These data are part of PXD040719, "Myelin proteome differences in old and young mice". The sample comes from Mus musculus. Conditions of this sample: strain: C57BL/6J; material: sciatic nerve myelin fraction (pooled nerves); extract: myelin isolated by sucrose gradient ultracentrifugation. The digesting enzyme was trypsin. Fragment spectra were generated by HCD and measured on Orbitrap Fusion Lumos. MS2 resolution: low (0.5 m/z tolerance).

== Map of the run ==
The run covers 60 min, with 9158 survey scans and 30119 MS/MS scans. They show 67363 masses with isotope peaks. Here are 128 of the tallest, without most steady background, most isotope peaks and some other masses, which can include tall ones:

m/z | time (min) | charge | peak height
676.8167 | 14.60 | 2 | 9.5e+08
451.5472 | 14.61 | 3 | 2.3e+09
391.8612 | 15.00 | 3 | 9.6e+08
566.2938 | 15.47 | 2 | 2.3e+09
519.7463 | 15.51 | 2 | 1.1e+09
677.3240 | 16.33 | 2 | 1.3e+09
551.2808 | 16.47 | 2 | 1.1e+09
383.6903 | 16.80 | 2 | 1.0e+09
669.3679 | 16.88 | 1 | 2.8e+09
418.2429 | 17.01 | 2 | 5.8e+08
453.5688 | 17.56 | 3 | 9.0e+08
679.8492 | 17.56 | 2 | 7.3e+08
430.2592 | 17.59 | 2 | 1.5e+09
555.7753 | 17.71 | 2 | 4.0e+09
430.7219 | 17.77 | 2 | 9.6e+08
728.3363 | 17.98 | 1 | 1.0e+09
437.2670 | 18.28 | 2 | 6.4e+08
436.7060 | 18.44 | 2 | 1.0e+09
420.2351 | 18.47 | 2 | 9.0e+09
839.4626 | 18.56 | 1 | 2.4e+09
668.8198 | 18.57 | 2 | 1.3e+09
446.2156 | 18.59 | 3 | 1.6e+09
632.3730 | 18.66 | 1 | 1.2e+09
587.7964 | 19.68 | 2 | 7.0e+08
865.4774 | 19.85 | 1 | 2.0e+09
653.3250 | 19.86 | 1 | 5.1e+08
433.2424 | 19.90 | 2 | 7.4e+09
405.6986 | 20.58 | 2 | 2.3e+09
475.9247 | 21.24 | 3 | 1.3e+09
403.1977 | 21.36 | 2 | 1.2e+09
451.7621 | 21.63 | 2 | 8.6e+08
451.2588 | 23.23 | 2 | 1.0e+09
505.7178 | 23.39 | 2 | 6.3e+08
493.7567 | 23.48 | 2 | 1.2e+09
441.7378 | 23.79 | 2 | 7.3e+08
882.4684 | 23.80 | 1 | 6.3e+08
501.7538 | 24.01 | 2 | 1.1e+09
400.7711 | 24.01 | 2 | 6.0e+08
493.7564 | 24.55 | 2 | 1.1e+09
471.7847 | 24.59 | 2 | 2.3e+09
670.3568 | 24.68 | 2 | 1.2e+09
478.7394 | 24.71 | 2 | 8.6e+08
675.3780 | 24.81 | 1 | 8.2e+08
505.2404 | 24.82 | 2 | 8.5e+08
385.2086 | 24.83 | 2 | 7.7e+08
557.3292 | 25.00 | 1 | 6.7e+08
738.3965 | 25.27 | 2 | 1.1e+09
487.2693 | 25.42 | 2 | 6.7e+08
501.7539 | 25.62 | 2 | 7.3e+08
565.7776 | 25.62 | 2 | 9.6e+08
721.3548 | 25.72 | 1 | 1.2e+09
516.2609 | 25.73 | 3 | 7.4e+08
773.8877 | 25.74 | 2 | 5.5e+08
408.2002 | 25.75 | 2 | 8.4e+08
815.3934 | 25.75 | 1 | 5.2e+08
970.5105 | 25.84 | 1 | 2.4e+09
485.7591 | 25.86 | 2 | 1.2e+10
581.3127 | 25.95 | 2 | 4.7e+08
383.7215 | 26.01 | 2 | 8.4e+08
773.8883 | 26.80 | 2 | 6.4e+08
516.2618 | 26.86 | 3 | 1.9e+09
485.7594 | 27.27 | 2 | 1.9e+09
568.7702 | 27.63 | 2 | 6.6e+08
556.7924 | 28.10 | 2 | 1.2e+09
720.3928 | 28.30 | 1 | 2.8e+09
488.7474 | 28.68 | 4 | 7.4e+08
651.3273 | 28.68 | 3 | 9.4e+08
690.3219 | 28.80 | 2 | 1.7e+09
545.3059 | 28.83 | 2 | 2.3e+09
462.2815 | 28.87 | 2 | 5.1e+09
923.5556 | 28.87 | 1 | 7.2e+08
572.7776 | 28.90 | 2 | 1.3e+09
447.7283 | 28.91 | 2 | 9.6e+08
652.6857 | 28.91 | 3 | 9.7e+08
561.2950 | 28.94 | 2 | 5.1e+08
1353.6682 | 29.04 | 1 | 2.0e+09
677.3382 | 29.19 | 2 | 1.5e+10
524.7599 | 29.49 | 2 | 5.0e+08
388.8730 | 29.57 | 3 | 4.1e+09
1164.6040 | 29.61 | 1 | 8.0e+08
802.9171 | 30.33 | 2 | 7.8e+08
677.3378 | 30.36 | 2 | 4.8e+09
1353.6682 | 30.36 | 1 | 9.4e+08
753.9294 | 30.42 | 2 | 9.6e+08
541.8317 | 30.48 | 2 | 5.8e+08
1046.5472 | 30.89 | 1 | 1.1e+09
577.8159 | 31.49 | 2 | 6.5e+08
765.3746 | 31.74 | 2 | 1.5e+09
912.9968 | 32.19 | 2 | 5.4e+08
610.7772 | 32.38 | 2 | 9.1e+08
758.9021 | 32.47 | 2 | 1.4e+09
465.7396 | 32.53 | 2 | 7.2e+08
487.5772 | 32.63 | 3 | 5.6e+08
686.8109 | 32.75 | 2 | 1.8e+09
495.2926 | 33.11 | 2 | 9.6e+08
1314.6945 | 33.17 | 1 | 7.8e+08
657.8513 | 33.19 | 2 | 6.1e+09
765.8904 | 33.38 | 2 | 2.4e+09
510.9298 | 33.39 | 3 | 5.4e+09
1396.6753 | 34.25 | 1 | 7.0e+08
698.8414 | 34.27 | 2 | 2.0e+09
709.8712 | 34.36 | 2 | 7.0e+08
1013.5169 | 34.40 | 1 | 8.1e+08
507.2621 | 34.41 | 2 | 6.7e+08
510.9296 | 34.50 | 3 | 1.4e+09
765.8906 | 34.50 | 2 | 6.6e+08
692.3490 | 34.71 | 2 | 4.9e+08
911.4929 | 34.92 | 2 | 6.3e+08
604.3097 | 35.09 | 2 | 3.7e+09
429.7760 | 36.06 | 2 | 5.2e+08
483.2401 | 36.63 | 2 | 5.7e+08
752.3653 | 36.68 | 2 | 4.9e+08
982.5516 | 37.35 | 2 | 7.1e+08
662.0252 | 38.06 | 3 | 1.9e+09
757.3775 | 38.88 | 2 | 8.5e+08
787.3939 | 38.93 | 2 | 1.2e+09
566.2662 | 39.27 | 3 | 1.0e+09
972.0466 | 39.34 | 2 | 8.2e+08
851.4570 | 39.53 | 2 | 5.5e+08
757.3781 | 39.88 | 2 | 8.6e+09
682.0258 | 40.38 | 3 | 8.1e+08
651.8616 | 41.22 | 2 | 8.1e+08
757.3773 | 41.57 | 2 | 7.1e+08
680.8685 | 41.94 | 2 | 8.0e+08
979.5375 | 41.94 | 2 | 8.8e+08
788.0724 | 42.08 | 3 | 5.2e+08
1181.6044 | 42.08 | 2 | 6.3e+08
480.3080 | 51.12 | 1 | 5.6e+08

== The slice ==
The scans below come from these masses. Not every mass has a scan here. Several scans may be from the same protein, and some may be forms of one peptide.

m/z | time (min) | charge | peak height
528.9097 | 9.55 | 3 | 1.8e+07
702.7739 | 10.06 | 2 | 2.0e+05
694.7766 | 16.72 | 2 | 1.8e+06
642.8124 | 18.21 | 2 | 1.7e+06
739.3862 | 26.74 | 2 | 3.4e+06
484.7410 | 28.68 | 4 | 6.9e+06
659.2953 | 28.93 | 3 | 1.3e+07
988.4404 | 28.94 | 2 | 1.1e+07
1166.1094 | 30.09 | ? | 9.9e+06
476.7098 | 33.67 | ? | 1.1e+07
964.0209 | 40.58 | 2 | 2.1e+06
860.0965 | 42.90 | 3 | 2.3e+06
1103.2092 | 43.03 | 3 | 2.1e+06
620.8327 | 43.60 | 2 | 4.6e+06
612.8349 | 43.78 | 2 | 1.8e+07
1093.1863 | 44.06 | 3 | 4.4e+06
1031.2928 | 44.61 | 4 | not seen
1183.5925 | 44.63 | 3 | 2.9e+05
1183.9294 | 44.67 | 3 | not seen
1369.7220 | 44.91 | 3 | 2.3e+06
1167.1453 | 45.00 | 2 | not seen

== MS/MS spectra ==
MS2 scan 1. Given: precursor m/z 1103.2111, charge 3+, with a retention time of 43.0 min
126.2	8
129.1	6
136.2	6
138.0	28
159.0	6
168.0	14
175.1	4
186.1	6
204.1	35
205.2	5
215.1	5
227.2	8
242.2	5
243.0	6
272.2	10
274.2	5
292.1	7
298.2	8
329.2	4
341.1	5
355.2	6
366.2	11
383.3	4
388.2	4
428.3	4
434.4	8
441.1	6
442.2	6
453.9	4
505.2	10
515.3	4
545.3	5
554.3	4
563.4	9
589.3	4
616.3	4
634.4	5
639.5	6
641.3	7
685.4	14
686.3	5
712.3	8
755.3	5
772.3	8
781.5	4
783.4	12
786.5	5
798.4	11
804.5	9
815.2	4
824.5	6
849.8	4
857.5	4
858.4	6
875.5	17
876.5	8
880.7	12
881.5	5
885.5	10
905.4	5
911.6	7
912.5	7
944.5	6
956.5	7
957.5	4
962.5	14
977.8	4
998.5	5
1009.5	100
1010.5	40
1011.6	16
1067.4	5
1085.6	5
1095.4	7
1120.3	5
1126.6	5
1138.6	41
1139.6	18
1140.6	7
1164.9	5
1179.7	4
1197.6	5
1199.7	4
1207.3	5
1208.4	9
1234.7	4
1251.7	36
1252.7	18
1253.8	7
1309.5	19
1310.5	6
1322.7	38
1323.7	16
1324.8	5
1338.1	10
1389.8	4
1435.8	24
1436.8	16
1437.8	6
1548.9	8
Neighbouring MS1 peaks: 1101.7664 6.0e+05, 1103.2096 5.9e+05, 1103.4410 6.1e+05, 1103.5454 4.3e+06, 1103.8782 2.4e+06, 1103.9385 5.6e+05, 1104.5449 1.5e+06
Candidates, best first:
1) EAAYQAGLASPENSEQLIIALEPEAASIYCR: 99%
Identified fragments:
- y9, 1009.5
- y10, 1138.6
- y9 13C, 1010.5
- y12, 1322.7
- y11, 1251.7
- y13, 1435.8
- y24++, 1309.5
- y10 13C, 1139.6
- b9, 875.5
- y12 13C, 1323.7
- y13 13C, 1436.8
- b10, 962.5
- y7, 783.4
- b17++, 880.7
- b3, 272.2
- y9++, 505.2
- y25++, 1338.1
- b8, 804.5
- b5, 563.4
- y14, 1548.9
- y6, 712.3
- b9 13C, 876.5
- y5, 641.3
- b10-H2O, 944.5
- immonium Y, 136.2
- b21++, 1085.6
- b6, 634.4
- b5-H2O, 545.3
- b8-H2O, 786.5
- y4, 554.3
- y1, 175.1
- b14, 1389.8
- b9-H2O, 857.5

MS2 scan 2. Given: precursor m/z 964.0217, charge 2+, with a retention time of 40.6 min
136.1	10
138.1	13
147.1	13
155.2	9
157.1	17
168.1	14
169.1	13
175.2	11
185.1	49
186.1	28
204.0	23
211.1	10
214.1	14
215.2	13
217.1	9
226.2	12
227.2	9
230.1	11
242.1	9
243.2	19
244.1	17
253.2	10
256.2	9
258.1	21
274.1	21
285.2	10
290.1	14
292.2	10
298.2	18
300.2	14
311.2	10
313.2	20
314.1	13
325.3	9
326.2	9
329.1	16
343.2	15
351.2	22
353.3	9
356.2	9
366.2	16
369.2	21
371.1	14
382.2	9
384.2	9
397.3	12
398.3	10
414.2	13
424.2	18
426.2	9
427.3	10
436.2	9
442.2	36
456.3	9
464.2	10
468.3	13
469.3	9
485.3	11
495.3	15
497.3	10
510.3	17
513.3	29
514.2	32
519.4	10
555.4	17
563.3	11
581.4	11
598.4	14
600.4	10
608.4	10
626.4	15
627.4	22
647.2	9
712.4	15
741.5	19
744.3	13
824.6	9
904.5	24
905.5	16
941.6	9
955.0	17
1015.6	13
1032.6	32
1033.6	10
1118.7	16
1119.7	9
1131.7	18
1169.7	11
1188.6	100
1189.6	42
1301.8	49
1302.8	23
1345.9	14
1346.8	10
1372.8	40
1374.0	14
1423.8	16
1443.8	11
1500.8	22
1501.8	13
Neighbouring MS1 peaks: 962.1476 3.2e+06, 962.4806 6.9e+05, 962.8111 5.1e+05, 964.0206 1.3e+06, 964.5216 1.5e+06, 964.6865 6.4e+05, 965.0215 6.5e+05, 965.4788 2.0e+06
Candidates, best first:
1) LALEGAALGVQYNLYGFK: 98%
Identified fragments:
- y10, 1188.6
- b2, 185.1
- y11, 1301.8
- y10 13C, 1189.6
- y12, 1372.8
- y8, 1032.6
- y4, 514.2
- y7, 904.5
- y11 13C, 1302.8
- y14, 1500.8
- y5, 627.4
- y3, 351.2
- y6, 741.5
- y9, 1131.7
- b3, 298.2
- a2, 157.1
- b6, 555.4
- precursor-H2O++, 955.0
- y7 13C, 905.5
- b7, 626.4
- y12 13C, 1374.0
- a7, 598.4
- y14 13C, 1501.8
- y1, 147.1
- b12-NH3, 1169.7
- y13, 1443.8
- immonium Y, 136.1
- y8 13C, 1033.6
- y4-NH3, 497.3
- b7-H2O, 608.4
- b4, 427.3
- a5, 456.3

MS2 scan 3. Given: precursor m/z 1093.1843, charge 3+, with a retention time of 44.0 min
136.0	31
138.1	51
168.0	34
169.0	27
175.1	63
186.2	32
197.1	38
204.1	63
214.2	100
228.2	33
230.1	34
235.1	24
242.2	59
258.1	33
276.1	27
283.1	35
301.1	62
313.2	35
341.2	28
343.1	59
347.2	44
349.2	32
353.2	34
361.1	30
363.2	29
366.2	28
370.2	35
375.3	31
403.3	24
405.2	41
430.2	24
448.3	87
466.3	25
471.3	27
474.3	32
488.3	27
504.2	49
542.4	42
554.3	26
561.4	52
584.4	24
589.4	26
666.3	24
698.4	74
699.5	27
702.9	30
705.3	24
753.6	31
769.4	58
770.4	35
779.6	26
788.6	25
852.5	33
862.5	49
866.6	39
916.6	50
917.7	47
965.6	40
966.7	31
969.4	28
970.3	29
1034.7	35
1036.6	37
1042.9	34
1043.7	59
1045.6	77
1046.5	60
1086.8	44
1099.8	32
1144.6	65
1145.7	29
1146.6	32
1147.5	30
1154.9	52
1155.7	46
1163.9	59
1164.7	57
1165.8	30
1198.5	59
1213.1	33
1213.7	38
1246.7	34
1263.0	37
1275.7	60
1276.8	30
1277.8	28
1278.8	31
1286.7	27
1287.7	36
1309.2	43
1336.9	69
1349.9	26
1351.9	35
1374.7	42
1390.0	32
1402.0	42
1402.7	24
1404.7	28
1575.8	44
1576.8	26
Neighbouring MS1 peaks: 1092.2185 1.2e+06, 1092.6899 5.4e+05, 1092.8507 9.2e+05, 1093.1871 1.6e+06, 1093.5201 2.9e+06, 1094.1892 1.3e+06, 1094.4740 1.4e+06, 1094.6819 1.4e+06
Candidates, best first:
1) VNSFQEFVQIFSQFGNEMVEFAHLTGDR selected as M+1: 85%
2) VNSFQEFVQIFSQFGN[Deamidated]EMVEFAHLTGDR: 10%
The extra dalton could be deamidation or an isotope peak.
Identified fragments (best match):
- b2, 214.2
- y4 or b4, 448.3
- y9, 1045.6
- y6, 698.4
- y10, 1144.6
- y1, 175.1
- b3, 301.1
- y11, 1275.7
- y9 13C, 1046.5
- y20++, 1163.9
- y7, 769.4
- y5, 561.4
- y8, 916.6
- y3, 347.2
- y14, 1575.8
- y7 13C, 770.4
- b7, 852.5
- y21++, 1213.1
- a2, 186.2
- y19++, 1099.8
- y11 13C, 1276.8
- y10 13C, 1145.7
- y12, 1404.7
- y17++, 969.4
- y6 13C, 699.5
- y22++, 1286.7
- b23-H2O++, 1349.9
- y14-H2O++, 779.6
- y14 13C, 1576.8
- y14++, 788.6
- b4-H2O or y4-H2O, 430.2
- b6, 705.3

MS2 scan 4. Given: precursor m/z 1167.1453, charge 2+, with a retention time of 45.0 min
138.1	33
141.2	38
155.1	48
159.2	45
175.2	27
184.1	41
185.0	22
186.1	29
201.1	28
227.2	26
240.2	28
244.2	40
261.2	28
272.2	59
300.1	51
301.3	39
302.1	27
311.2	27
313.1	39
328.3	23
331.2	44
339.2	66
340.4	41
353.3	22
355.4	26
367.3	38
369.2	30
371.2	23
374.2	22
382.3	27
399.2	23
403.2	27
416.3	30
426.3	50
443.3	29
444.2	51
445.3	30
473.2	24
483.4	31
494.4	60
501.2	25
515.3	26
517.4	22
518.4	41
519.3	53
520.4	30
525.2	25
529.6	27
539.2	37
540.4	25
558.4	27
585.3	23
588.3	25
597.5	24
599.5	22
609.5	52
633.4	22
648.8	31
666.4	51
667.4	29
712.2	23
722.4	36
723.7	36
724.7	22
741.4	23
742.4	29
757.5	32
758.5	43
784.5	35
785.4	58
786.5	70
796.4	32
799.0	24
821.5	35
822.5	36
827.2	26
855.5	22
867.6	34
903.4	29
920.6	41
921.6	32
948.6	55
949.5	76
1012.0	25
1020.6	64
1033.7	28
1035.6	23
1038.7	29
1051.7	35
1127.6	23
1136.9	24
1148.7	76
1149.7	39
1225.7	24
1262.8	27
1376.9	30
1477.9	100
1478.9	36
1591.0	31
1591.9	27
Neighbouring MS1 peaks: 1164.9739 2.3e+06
Candidates, best first:
1) IWGSLGQITDLLDVVLDSFIK selected as M+1: 99%
Identified fragments:
- y13, 1477.9
- y10, 1148.7
- b3-H2O, 339.2
- y4, 494.4
- a2, 272.2
- y5, 609.5
- b4, 444.2
- b2, 300.1
- b4-H2O, 426.3
- immonium W, 159.2
- y8, 920.6
- y10 13C, 1149.7
- y6, 722.4
- y13 13C, 1478.9
- y7, 821.5
- y14, 1591.0
- y12, 1376.9
- a4, 416.3
- b7, 742.4
- y14 13C, 1591.9
- y9, 1035.6
- b8, 855.5

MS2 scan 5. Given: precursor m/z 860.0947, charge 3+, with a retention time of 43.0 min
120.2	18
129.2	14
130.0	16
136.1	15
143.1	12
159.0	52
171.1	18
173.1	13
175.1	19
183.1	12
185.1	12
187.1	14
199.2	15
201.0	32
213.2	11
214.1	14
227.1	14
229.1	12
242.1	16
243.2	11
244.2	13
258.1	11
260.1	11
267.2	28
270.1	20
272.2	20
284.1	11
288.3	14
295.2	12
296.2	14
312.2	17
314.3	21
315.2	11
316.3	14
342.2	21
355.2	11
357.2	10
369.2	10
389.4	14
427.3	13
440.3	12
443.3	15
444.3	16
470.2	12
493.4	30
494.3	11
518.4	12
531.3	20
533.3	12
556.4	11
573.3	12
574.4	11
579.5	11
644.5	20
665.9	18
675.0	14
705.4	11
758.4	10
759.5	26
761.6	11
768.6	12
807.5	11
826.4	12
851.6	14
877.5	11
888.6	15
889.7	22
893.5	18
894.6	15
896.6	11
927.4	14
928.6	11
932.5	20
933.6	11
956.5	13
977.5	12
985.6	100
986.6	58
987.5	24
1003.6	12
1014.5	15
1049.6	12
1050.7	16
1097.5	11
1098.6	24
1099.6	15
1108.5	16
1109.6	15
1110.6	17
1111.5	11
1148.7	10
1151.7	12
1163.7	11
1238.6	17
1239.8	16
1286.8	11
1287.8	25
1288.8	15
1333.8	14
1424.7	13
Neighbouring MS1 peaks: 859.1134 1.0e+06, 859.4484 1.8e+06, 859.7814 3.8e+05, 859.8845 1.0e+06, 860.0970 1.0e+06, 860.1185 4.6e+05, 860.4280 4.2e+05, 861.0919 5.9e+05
Candidates, best first:
1) QLFALSCAAEEQGMLPEDLSGVIR selected as M+1: 98%
Identified fragments:
- y9, 985.6
- y9 13C, 986.6
- y9++, 493.4
- y7, 759.5
- y10, 1098.6
- y6, 644.5
- y5, 531.3
- y1, 175.1
- immonium F, 120.2
- y4, 444.3
- b2, 242.1
- y10 13C, 1099.6
- y8, 888.6
- b4-NH3, 443.3
- a2, 214.1
- y2, 288.3
- b13++, 675.0
- y4-NH3, 427.3
- b5, 573.3
- a9, 877.5
- b5-NH3, 556.4

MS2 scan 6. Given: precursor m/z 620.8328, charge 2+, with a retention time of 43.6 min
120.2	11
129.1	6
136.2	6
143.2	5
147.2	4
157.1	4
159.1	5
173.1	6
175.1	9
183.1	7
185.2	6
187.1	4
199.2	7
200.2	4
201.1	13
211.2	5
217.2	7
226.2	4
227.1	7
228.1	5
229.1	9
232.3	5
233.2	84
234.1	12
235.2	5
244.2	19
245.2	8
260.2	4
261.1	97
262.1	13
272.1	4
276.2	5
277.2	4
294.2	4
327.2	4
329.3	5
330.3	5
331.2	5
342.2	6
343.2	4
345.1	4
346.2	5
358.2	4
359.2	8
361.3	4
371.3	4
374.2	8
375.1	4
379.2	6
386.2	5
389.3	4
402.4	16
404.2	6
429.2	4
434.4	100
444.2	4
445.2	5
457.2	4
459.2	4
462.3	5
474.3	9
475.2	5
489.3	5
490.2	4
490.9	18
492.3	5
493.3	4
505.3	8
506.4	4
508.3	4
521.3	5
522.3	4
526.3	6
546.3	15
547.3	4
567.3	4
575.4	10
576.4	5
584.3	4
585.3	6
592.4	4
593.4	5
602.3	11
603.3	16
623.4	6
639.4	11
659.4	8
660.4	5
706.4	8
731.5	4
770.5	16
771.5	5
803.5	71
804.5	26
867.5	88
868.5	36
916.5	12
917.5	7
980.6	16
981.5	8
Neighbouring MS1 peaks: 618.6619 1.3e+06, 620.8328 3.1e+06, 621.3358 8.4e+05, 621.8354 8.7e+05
Candidates, best first:
1) FLLPMLM[Oxidation]GFR: 98%
Identified fragments:
- y7++, 434.4
- b2, 261.1
- y7, 867.5
- a2, 233.2
- y7 13C, 868.5
- b2-NH3, 244.2
- y8++, 490.9
- y6, 770.5
- y8, 980.6
- y5, 639.4
- b5, 602.3
- y1, 175.1
- y8 13C, 981.5
- b3, 374.2
- y4, 526.3
- y3, 379.2
- y6 13C, 771.5
- y3-H2O, 361.3
- y4-H2O, 508.3

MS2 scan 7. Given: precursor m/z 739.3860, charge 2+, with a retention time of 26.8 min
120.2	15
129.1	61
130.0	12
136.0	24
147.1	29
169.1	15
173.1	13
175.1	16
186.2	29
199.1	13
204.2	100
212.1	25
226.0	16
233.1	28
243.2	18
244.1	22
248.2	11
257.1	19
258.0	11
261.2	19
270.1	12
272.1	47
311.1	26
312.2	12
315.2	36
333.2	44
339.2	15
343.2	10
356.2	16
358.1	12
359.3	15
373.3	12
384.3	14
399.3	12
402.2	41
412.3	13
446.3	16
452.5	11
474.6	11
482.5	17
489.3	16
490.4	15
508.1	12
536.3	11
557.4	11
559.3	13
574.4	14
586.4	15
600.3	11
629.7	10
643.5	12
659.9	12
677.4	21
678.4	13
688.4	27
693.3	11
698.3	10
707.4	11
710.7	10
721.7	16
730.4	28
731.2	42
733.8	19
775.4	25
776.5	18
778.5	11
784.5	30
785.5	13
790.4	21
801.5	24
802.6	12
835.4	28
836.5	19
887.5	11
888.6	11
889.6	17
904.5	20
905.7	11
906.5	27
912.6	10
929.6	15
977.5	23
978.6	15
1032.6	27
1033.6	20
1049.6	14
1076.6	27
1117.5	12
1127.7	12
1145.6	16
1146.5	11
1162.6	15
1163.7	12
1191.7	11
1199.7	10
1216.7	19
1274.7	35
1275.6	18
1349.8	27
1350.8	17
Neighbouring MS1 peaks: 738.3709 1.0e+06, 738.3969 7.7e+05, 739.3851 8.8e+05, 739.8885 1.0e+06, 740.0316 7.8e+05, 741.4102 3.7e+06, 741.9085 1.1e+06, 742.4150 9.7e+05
Candidates, best first:
1) KGTDFQLNQLEGK: 99%
Identified fragments:
- y2, 204.2
- y1-H2O, 129.1
- y3, 333.2
- b4, 402.2
- y3-H2O, 315.2
- b11, 1274.7
- b2, 186.2
- y1, 147.1
- precursor-H2O++, 730.4
- y9, 1076.6
- y6, 688.4
- y12, 1349.8
- b9, 1032.6
- y7, 801.5
- b6, 677.4
- b7, 790.4
- b9 13C, 1033.6
- b8, 904.5
- y12 13C, 1350.8
- y4, 446.3
- b10, 1145.6
- immonium F, 120.2
- y8, 929.6
- b2-NH3, 169.1
- b4-H2O, 384.3
- y5, 574.4
- b10-H2O, 1127.7
- y7 13C, 802.6
- b8 13C, 905.7
- b10 13C, 1146.5
- y10, 1191.7
- b8-NH3, 887.5

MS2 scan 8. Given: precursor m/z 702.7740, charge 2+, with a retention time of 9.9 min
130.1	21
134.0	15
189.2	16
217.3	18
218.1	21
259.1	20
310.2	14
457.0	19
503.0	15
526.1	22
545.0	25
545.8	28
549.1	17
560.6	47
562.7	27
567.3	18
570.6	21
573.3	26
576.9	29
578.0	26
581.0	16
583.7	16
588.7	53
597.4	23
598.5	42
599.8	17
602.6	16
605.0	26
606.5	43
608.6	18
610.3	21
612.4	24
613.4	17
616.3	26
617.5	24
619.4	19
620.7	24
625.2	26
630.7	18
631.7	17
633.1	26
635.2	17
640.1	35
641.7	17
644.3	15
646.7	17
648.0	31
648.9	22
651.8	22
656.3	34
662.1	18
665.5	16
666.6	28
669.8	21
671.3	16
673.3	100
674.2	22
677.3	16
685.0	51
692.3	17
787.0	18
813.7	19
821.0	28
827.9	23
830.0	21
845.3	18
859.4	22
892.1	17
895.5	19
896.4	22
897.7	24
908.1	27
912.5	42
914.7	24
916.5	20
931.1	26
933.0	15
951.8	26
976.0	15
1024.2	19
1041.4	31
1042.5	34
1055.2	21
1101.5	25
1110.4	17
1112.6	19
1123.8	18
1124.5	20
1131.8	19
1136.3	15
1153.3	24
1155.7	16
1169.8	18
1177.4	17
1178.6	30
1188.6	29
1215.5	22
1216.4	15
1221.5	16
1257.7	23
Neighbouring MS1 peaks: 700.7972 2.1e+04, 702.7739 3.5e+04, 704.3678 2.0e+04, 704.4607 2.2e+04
Candidates, best first:
1) SEM[Oxidation]ECQNQEYK: 90%
Identified fragments:
- y7, 912.5
- y8, 1041.4
- y9, 1188.6
- y7++, 457.0
- b2, 217.3
- y4, 567.3
- a2, 189.2
- y2, 310.2

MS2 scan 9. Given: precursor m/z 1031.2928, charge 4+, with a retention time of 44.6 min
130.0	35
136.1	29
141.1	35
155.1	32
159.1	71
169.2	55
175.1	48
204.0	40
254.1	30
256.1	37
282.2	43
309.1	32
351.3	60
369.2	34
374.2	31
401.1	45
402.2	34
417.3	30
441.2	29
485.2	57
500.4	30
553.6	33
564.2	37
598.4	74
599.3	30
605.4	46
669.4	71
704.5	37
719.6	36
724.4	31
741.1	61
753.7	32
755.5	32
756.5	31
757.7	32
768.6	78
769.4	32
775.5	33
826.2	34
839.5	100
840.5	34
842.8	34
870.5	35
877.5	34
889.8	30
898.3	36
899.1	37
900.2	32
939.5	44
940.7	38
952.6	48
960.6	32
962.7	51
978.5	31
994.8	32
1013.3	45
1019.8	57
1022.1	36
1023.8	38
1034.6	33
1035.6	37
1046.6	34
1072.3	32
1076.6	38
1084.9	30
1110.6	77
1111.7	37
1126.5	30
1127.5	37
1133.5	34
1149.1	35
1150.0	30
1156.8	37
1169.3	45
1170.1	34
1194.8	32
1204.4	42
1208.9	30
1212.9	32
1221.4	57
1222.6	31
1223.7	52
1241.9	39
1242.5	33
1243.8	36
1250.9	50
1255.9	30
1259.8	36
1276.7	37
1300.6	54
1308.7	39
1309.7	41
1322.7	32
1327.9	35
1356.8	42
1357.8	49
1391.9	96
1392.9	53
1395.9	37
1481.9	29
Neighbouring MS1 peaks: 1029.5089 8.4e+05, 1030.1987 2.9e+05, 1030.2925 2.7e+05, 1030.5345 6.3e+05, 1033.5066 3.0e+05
Candidates, best first:
1) IAKPSDTLITTVESNSSWWTNWVIPAISALAVALM[Oxidation]YR selected as M+1: 90%
Identified fragments:
- y7, 839.5
- y13, 1391.9
- y6, 768.6
- y10, 1110.6
- y4, 598.4
- immonium W, 159.1
- y5, 669.4
- y3, 485.2
- y13 13C, 1392.9
- y11, 1223.7
- y8, 952.6
- y1, 175.1
- y10 13C, 1111.7
- b22++, 1259.8
- y7 13C, 840.5
- y6 13C, 769.4
- y4 13C, 599.3
- y26-H2O++, 1481.9
- immonium Y, 136.1

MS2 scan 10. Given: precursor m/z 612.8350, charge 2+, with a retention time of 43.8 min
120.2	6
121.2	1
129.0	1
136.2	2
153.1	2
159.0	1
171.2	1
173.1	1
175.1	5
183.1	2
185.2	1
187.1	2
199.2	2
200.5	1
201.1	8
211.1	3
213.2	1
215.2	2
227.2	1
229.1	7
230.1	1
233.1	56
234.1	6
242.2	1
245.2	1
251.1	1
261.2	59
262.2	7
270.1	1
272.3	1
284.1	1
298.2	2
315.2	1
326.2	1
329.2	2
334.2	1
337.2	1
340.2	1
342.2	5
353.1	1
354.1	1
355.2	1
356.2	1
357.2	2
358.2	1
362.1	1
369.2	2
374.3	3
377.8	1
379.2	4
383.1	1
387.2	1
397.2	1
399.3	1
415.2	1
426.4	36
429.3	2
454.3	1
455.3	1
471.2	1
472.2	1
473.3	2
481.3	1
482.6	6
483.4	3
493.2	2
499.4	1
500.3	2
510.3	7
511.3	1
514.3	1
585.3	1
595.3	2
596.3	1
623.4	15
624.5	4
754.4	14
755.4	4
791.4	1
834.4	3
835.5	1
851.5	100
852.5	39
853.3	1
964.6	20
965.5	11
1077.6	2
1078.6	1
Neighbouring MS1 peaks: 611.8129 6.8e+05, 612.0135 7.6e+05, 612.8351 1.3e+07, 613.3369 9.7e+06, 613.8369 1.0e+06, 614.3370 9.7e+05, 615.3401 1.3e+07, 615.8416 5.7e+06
Against scan 6, the neutral mass is about 16.00 Da lighter. Recurring here: that scan's b2, b3, y1 and y3. Shifted by that mass, divided by the ion's charge: scan 6's y4 to 510.3, y5 to 623.4, y6 to 754.4, y7 to 851.5, y7++ to 426.4.
Candidates, best first:
1) FLLPMLMGFR: 99%
Identified fragments:
- y7, 851.5
- b2, 261.2
- a2, 233.1
- y7 13C, 852.5
- y7++, 426.4
- y8, 964.6
- y5, 623.4
- y6, 754.4
- y8 13C, 965.5
- y4, 510.3
- y1, 175.1
- y6 13C, 755.4
- y3, 379.2
- y5 13C, 624.5
- b3, 374.3
- y7-NH3, 834.4
- y4 13C, 511.3
- y7-NH3 13C, 835.5

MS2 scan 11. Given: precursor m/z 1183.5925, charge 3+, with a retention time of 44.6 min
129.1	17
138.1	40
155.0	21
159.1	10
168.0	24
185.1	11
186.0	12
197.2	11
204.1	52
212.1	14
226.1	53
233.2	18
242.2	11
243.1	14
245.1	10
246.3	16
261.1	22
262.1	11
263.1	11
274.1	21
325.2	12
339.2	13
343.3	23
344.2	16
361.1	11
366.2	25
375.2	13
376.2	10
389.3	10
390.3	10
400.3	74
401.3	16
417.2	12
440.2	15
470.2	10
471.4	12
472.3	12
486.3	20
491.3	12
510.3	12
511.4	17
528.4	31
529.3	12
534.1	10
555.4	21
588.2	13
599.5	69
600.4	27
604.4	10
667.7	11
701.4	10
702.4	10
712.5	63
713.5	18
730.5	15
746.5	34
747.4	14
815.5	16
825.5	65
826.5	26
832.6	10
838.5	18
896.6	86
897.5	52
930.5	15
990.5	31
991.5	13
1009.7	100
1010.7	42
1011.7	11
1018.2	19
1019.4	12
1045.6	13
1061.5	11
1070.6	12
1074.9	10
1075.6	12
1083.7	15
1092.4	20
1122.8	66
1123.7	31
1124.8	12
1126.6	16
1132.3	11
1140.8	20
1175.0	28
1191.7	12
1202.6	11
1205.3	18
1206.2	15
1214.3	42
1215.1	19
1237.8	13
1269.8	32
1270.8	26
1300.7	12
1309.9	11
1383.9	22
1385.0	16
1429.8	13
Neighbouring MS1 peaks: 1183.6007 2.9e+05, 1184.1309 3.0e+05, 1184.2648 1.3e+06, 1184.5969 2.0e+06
Candidates, best first:
1) DEPKPYPYPNLDDFLDDMNFLLALIAQGPVK: 99%
Identified fragments:
- y10, 1009.7
- y9, 896.6
- y4, 400.3
- y6, 599.5
- y11, 1122.8
- y8, 825.5
- y7, 712.5
- y9 13C, 897.5
- y10 13C, 1010.7
- b20++, 1214.3
- y12, 1269.8
- b8, 990.5
- y5, 528.4
- y11 13C, 1123.7
- y21++, 1175.0
- y6 13C, 600.4
- y8 13C, 826.5
- y3, 343.3
- y13, 1383.9
- b19++, 1140.8
- b17++, 1018.2
- b20-H2O++, 1205.3
- y7 13C, 713.5
- y1-H2O, 129.1
- y15++, 815.5
- y2, 246.3
- y13 13C, 1385.0
- y4 13C, 401.3
- b18++, 1083.7
- b6, 730.5
- b8 13C, 991.5
- b12, 1429.8
- y5-H2O, 510.3
- y5 13C, 529.3
- a6, 702.4
- b2, 245.1
- b4, 470.2

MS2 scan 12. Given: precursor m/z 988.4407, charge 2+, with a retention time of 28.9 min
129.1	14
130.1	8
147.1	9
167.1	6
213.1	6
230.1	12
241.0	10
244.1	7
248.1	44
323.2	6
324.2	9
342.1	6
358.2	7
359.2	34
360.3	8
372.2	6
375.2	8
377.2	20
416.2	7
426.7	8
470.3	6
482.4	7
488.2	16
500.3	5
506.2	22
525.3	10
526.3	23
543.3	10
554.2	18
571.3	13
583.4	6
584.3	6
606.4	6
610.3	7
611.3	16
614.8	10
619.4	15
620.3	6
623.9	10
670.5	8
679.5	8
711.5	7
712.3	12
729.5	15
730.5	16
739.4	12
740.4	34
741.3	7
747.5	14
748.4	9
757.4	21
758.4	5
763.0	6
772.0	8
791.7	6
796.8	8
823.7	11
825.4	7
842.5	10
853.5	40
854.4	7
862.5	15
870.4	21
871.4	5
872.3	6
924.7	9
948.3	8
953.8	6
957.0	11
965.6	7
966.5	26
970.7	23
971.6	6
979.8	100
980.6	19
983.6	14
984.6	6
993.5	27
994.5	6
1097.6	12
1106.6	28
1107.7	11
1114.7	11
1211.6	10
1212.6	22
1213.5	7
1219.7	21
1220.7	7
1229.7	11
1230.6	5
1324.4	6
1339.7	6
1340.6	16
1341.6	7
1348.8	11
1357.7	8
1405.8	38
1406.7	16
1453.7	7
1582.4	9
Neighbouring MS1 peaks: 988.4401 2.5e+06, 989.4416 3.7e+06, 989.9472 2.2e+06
Candidates, best first:
1) QSDCHGEIIMDQLEETK: 99%
Identified fragments:
- precursor-H2O++, 979.8
- y2, 248.1
- y12, 1405.8
- y3-H2O, 359.2
- b7-NH3, 740.4
- y9, 1106.6
- y8, 993.5
- b9-NH3, 966.5
- b11-NH3, 1212.6
- y4, 506.2
- y10, 1219.7
- b8, 870.4
- b7, 757.4
- y3, 377.2
- b5-NH3, 554.2
- y4-H2O or y8-H2O++, 488.2
- b12-NH3, 1340.6
- y12 13C, 1406.7
- b6-NH3, 611.3
- y6-NH3, 730.5
- y5, 619.4
- y7, 862.5
- b9, 983.6
- y1-H2O, 129.1
- y6, 747.5
- b5, 571.3
- y2-H2O, 230.1
- b7-H2O, 739.4
- b10-NH3, 1097.6
- y9 13C, 1107.7
- y14++, 823.7
- y11, 1348.8
- a5, 543.3
- b11-H2O, 1211.6
- y16++, 924.7
- y6 13C, 748.4
- y1, 147.1
- y3-H2O 13C, 360.3
- y13++, 772.0
- b12, 1357.7
- b9-H2O, 965.6
- b13-NH3, 1453.7
- b12-NH3 13C, 1341.6
- b4-H2O, 416.2
- b11-NH3 13C, 1213.5
- b7-NH3 13C, 741.3
- y10 13C, 1220.7
- b9 13C, 984.6
- b12-H2O, 1339.7
- y8 13C, 994.5
- y13-H2O++, 763.0
- y5 13C, 620.3
- b8 13C, 871.4
- b7 13C, 758.4

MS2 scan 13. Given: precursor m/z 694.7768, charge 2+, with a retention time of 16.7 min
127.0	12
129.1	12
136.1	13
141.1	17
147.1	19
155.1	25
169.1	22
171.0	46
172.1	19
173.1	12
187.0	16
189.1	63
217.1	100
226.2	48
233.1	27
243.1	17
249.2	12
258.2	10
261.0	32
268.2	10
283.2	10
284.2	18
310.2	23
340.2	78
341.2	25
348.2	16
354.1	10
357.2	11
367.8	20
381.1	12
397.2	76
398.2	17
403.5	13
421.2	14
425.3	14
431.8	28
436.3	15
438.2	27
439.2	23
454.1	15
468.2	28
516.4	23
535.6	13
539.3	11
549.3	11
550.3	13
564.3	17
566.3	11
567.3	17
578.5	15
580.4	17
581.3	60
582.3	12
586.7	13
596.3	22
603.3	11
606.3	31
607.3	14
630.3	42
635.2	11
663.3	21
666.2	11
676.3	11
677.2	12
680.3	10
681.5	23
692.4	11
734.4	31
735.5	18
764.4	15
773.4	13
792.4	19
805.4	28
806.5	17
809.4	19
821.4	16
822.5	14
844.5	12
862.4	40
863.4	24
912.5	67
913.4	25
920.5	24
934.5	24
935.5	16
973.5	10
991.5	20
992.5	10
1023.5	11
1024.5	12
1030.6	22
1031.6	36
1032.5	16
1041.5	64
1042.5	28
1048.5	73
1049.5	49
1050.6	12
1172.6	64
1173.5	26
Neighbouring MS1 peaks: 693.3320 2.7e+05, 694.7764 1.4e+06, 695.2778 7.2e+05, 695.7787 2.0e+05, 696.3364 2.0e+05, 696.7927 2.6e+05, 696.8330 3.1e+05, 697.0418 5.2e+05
Against scan 8, the neutral mass is about 15.99 Da lighter. Recurring here: scan 8's b2, y2, y4, y7 and y8. Shifted by that mass: scan 8's y9 to 1172.6.
Candidates, best first:
1) SEMECQNQEYK: 99%
Identified fragments:
- b2, 217.1
- y7, 912.5
- y8, 1041.5
- y9, 1172.6
- a2, 189.1
- y8 13C, 1042.5
- y9 13C, 1173.5
- y7 13C, 913.4
- y2, 310.2
- y5, 681.5
- y1, 147.1
- y6, 809.4
- y4, 567.3
- b5, 580.4
- b3, 348.2
- y3-H2O, 421.2
- y4-NH3, 550.3
- immonium Y, 136.1
- y1-H2O, 129.1
- y4-H2O, 549.3

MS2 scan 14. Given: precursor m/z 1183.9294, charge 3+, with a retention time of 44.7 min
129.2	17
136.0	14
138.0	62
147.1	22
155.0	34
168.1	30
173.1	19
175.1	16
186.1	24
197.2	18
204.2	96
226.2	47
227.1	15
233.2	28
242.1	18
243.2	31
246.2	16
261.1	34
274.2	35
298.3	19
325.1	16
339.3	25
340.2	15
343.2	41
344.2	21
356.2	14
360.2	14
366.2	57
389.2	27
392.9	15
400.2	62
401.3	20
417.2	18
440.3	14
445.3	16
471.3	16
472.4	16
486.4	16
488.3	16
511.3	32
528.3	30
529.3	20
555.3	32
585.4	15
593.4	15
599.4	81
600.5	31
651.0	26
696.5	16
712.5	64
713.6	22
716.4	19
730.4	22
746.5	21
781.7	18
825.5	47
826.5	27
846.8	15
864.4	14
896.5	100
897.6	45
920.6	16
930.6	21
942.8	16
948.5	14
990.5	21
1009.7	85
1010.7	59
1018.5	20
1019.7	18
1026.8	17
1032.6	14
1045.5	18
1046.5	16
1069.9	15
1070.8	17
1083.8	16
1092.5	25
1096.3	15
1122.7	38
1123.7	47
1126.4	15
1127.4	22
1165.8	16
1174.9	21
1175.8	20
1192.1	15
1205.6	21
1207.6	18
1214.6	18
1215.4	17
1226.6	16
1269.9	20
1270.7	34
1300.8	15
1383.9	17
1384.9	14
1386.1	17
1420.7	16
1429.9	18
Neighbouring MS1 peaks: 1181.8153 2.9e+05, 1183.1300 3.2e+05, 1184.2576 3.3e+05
Candidates, best first:
1) DEPKPYPYPNLDDFLDDMNFLLALIAQGPVK selected as M+1: 95%
Identified fragments:
- y9, 896.5
- y10, 1009.7
- y6, 599.4
- y7, 712.5
- y4, 400.2
- y10 13C, 1010.7
- b6++, 366.2
- y8, 825.5
- y9 13C, 897.6
- y3, 343.2
- y11, 1122.7
- b21++, 1270.7
- y6 13C, 600.5
- y5, 528.3
- y8 13C, 826.5
- y1, 147.1
- y7 13C, 713.6
- b6, 730.4
- b8, 990.5
- y21++, 1174.9
- y4 13C, 401.3
- y12, 1269.9
- y13, 1383.9
- y1-H2O, 129.2
- b18++, 1083.8
- y2, 246.2
- y13 13C, 1384.9
- immonium Y, 136.0

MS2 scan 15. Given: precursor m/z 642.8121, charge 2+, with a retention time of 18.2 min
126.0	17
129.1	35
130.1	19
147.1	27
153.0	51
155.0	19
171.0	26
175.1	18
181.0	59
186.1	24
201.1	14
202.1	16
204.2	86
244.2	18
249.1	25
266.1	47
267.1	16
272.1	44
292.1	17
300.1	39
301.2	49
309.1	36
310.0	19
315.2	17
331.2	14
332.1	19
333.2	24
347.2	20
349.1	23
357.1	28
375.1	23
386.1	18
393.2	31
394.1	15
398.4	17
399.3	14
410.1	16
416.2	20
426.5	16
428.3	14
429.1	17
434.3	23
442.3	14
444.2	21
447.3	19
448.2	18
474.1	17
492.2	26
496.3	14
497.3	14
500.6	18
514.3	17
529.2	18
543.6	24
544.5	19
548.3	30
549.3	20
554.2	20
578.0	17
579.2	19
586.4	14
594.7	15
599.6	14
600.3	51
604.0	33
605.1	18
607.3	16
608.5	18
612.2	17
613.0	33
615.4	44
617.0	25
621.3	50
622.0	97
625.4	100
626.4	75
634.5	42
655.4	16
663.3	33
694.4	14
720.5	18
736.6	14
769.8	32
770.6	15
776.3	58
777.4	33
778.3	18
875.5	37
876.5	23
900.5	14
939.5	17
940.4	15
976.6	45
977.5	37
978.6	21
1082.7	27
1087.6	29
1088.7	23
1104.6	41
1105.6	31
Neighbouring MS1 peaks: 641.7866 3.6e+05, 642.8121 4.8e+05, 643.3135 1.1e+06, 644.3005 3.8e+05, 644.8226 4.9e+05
Candidates, best first:
1) [Carbamyl]-HQTVLDNTEGK: 90%
Identified fragments:
- y2, 204.2
- b1, 181.0
- y7, 776.3
- a1, 153.0
- y9, 976.6
- y10, 1104.6
- y8, 875.5
- b2, 309.1
- y1-H2O, 129.1
- y6, 663.3
- y7 13C, 777.4
- b3-NH3, 393.2
- y10 13C, 1105.6
- y5, 548.3
- y1, 147.1
- b4-NH3, 492.2
- y3, 333.2
- y2-H2O, 186.1
- y4, 434.3
- y8 13C, 876.5
- y4-H2O, 416.2
- y6++, 332.1
- b2-NH3, 292.1
- b3, 410.1

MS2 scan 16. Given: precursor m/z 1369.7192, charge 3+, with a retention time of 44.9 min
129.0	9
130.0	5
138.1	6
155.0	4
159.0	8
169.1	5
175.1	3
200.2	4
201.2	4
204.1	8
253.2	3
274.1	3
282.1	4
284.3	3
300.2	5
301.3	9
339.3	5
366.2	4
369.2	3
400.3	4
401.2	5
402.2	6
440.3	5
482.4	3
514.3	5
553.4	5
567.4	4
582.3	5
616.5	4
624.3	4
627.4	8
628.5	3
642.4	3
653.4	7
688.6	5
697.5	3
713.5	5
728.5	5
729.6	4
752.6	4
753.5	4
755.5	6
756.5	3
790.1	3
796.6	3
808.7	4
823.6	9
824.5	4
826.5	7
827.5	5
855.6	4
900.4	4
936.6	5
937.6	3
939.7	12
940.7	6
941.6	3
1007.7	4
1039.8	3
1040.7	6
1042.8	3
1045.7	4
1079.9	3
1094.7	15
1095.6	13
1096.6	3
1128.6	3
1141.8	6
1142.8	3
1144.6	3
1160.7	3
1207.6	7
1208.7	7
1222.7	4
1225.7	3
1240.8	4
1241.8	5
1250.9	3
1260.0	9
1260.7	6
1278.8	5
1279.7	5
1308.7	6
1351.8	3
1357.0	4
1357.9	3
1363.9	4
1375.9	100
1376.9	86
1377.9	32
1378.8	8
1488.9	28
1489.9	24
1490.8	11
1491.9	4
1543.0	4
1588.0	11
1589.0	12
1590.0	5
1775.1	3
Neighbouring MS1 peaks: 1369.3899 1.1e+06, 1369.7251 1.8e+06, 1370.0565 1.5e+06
Candidates, best first:
1) IAKPSDTLITTVESNSSWWTNWVIPAISALAVALMYR selected as M+2: 40%
2) IAKPSDTLITTVESN[Deamidated]SSWWTNWVIPAISALAVALMYR selected as M+1: 35%
3) IAKPSDTLITTVESNSSWWTN[Deamidated]WVIPAISALAVALMYR selected as M+1: 25%
The extra dalton could be deamidation or an isotope peak.
Identified fragments (best match):
- y13, 1375.9
- y13 13C, 1376.9
- y14, 1488.9
- y14 13C, 1489.9
- y10, 1094.7
- y10 13C, 1095.6
- y15 13C, 1589.0
- b9, 939.7
- y15, 1588.0
- y7, 823.6
- b22++ or y22-NH3++, 1260.0
- immonium W, 159.0
- y5, 653.4
- b8, 826.5
- b10, 1040.7
- b9 13C, 940.7
- b11, 1141.8
- y4, 582.3
- b7, 713.5
- y8, 936.6
- y12, 1278.8
- y12 13C, 1279.7
- b12, 1240.8
- y7 13C, 824.5
- y6, 752.6
- y9, 1007.7
- b12-H2O, 1222.7
- y1, 175.1
- y8 13C, 937.6
- b13-H2O, 1351.8
- b11 13C, 1142.8

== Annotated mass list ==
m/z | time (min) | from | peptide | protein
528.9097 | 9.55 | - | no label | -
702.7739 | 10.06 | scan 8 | SEM[Oxidation]ECQNQEYK | Krt13 (or a close relative), a contaminant
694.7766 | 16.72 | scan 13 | SEMECQNQEYK | Krt13 (or a close relative), a contaminant
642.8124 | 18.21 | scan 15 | [Carbamyl]-HQTVLDNTEGK | Tf
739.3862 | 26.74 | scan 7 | KGTDFQLNQLEGK | Tf
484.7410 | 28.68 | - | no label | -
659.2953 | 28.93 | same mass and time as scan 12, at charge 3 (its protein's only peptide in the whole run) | QSDCHGEIIMDQLEETK | Cd59a (rests on one peptide)
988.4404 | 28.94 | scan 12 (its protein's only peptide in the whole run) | QSDCHGEIIMDQLEETK | Cd59a (rests on one peptide)
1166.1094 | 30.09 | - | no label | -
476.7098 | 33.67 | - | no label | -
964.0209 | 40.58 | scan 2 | LALEGAALGVQYNLYGFK | Gjc3
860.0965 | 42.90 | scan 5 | QLFALSCAAEEQGMLPEDLSGVIR selected as M+1 | Gnai2
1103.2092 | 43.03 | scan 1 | EAAYQAGLASPENSEQLIIALEPEAASIYCR | Hspa12a
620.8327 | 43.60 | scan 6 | FLLPMLM[Oxidation]GFR | Gjc3
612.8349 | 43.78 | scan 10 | FLLPMLMGFR | Gjc3
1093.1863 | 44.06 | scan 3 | VNSFQEFVQIFSQFGNEMVEFAHLTGDR selected as M+1 | Ctnnal1
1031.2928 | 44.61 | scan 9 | IAKPSDTLITTVESNSSWWTNWVIPAISALAVALM[Oxidation]YR selected as M+1 | Cyb5a
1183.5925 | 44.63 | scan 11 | DEPKPYPYPNLDDFLDDMNFLLALIAQGPVK | Ampd1
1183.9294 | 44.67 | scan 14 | DEPKPYPYPNLDDFLDDMNFLLALIAQGPVK selected as M+1 | Ampd1
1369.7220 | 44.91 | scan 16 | IAKPSDTLITTVESNSSWWTNWVIPAISALAVALMYR selected as M+2 (uncertain) | Cyb5a
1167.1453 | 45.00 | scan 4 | IWGSLGQITDLLDVVLDSFIK selected as M+1 | Nf1

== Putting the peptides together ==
- Scans 2, 6 and 10: 2 peptides of Gap junction gamma-3 protein (Gjc3, Q921C1). These scans cover residues 34-43 and 157-174 of its 269 residues.
- Scans 7 and 15: 2 peptides of Serotransferrin (Tf, Q921I1). These scans cover residues 122-134 and 555-565 of its 697 residues.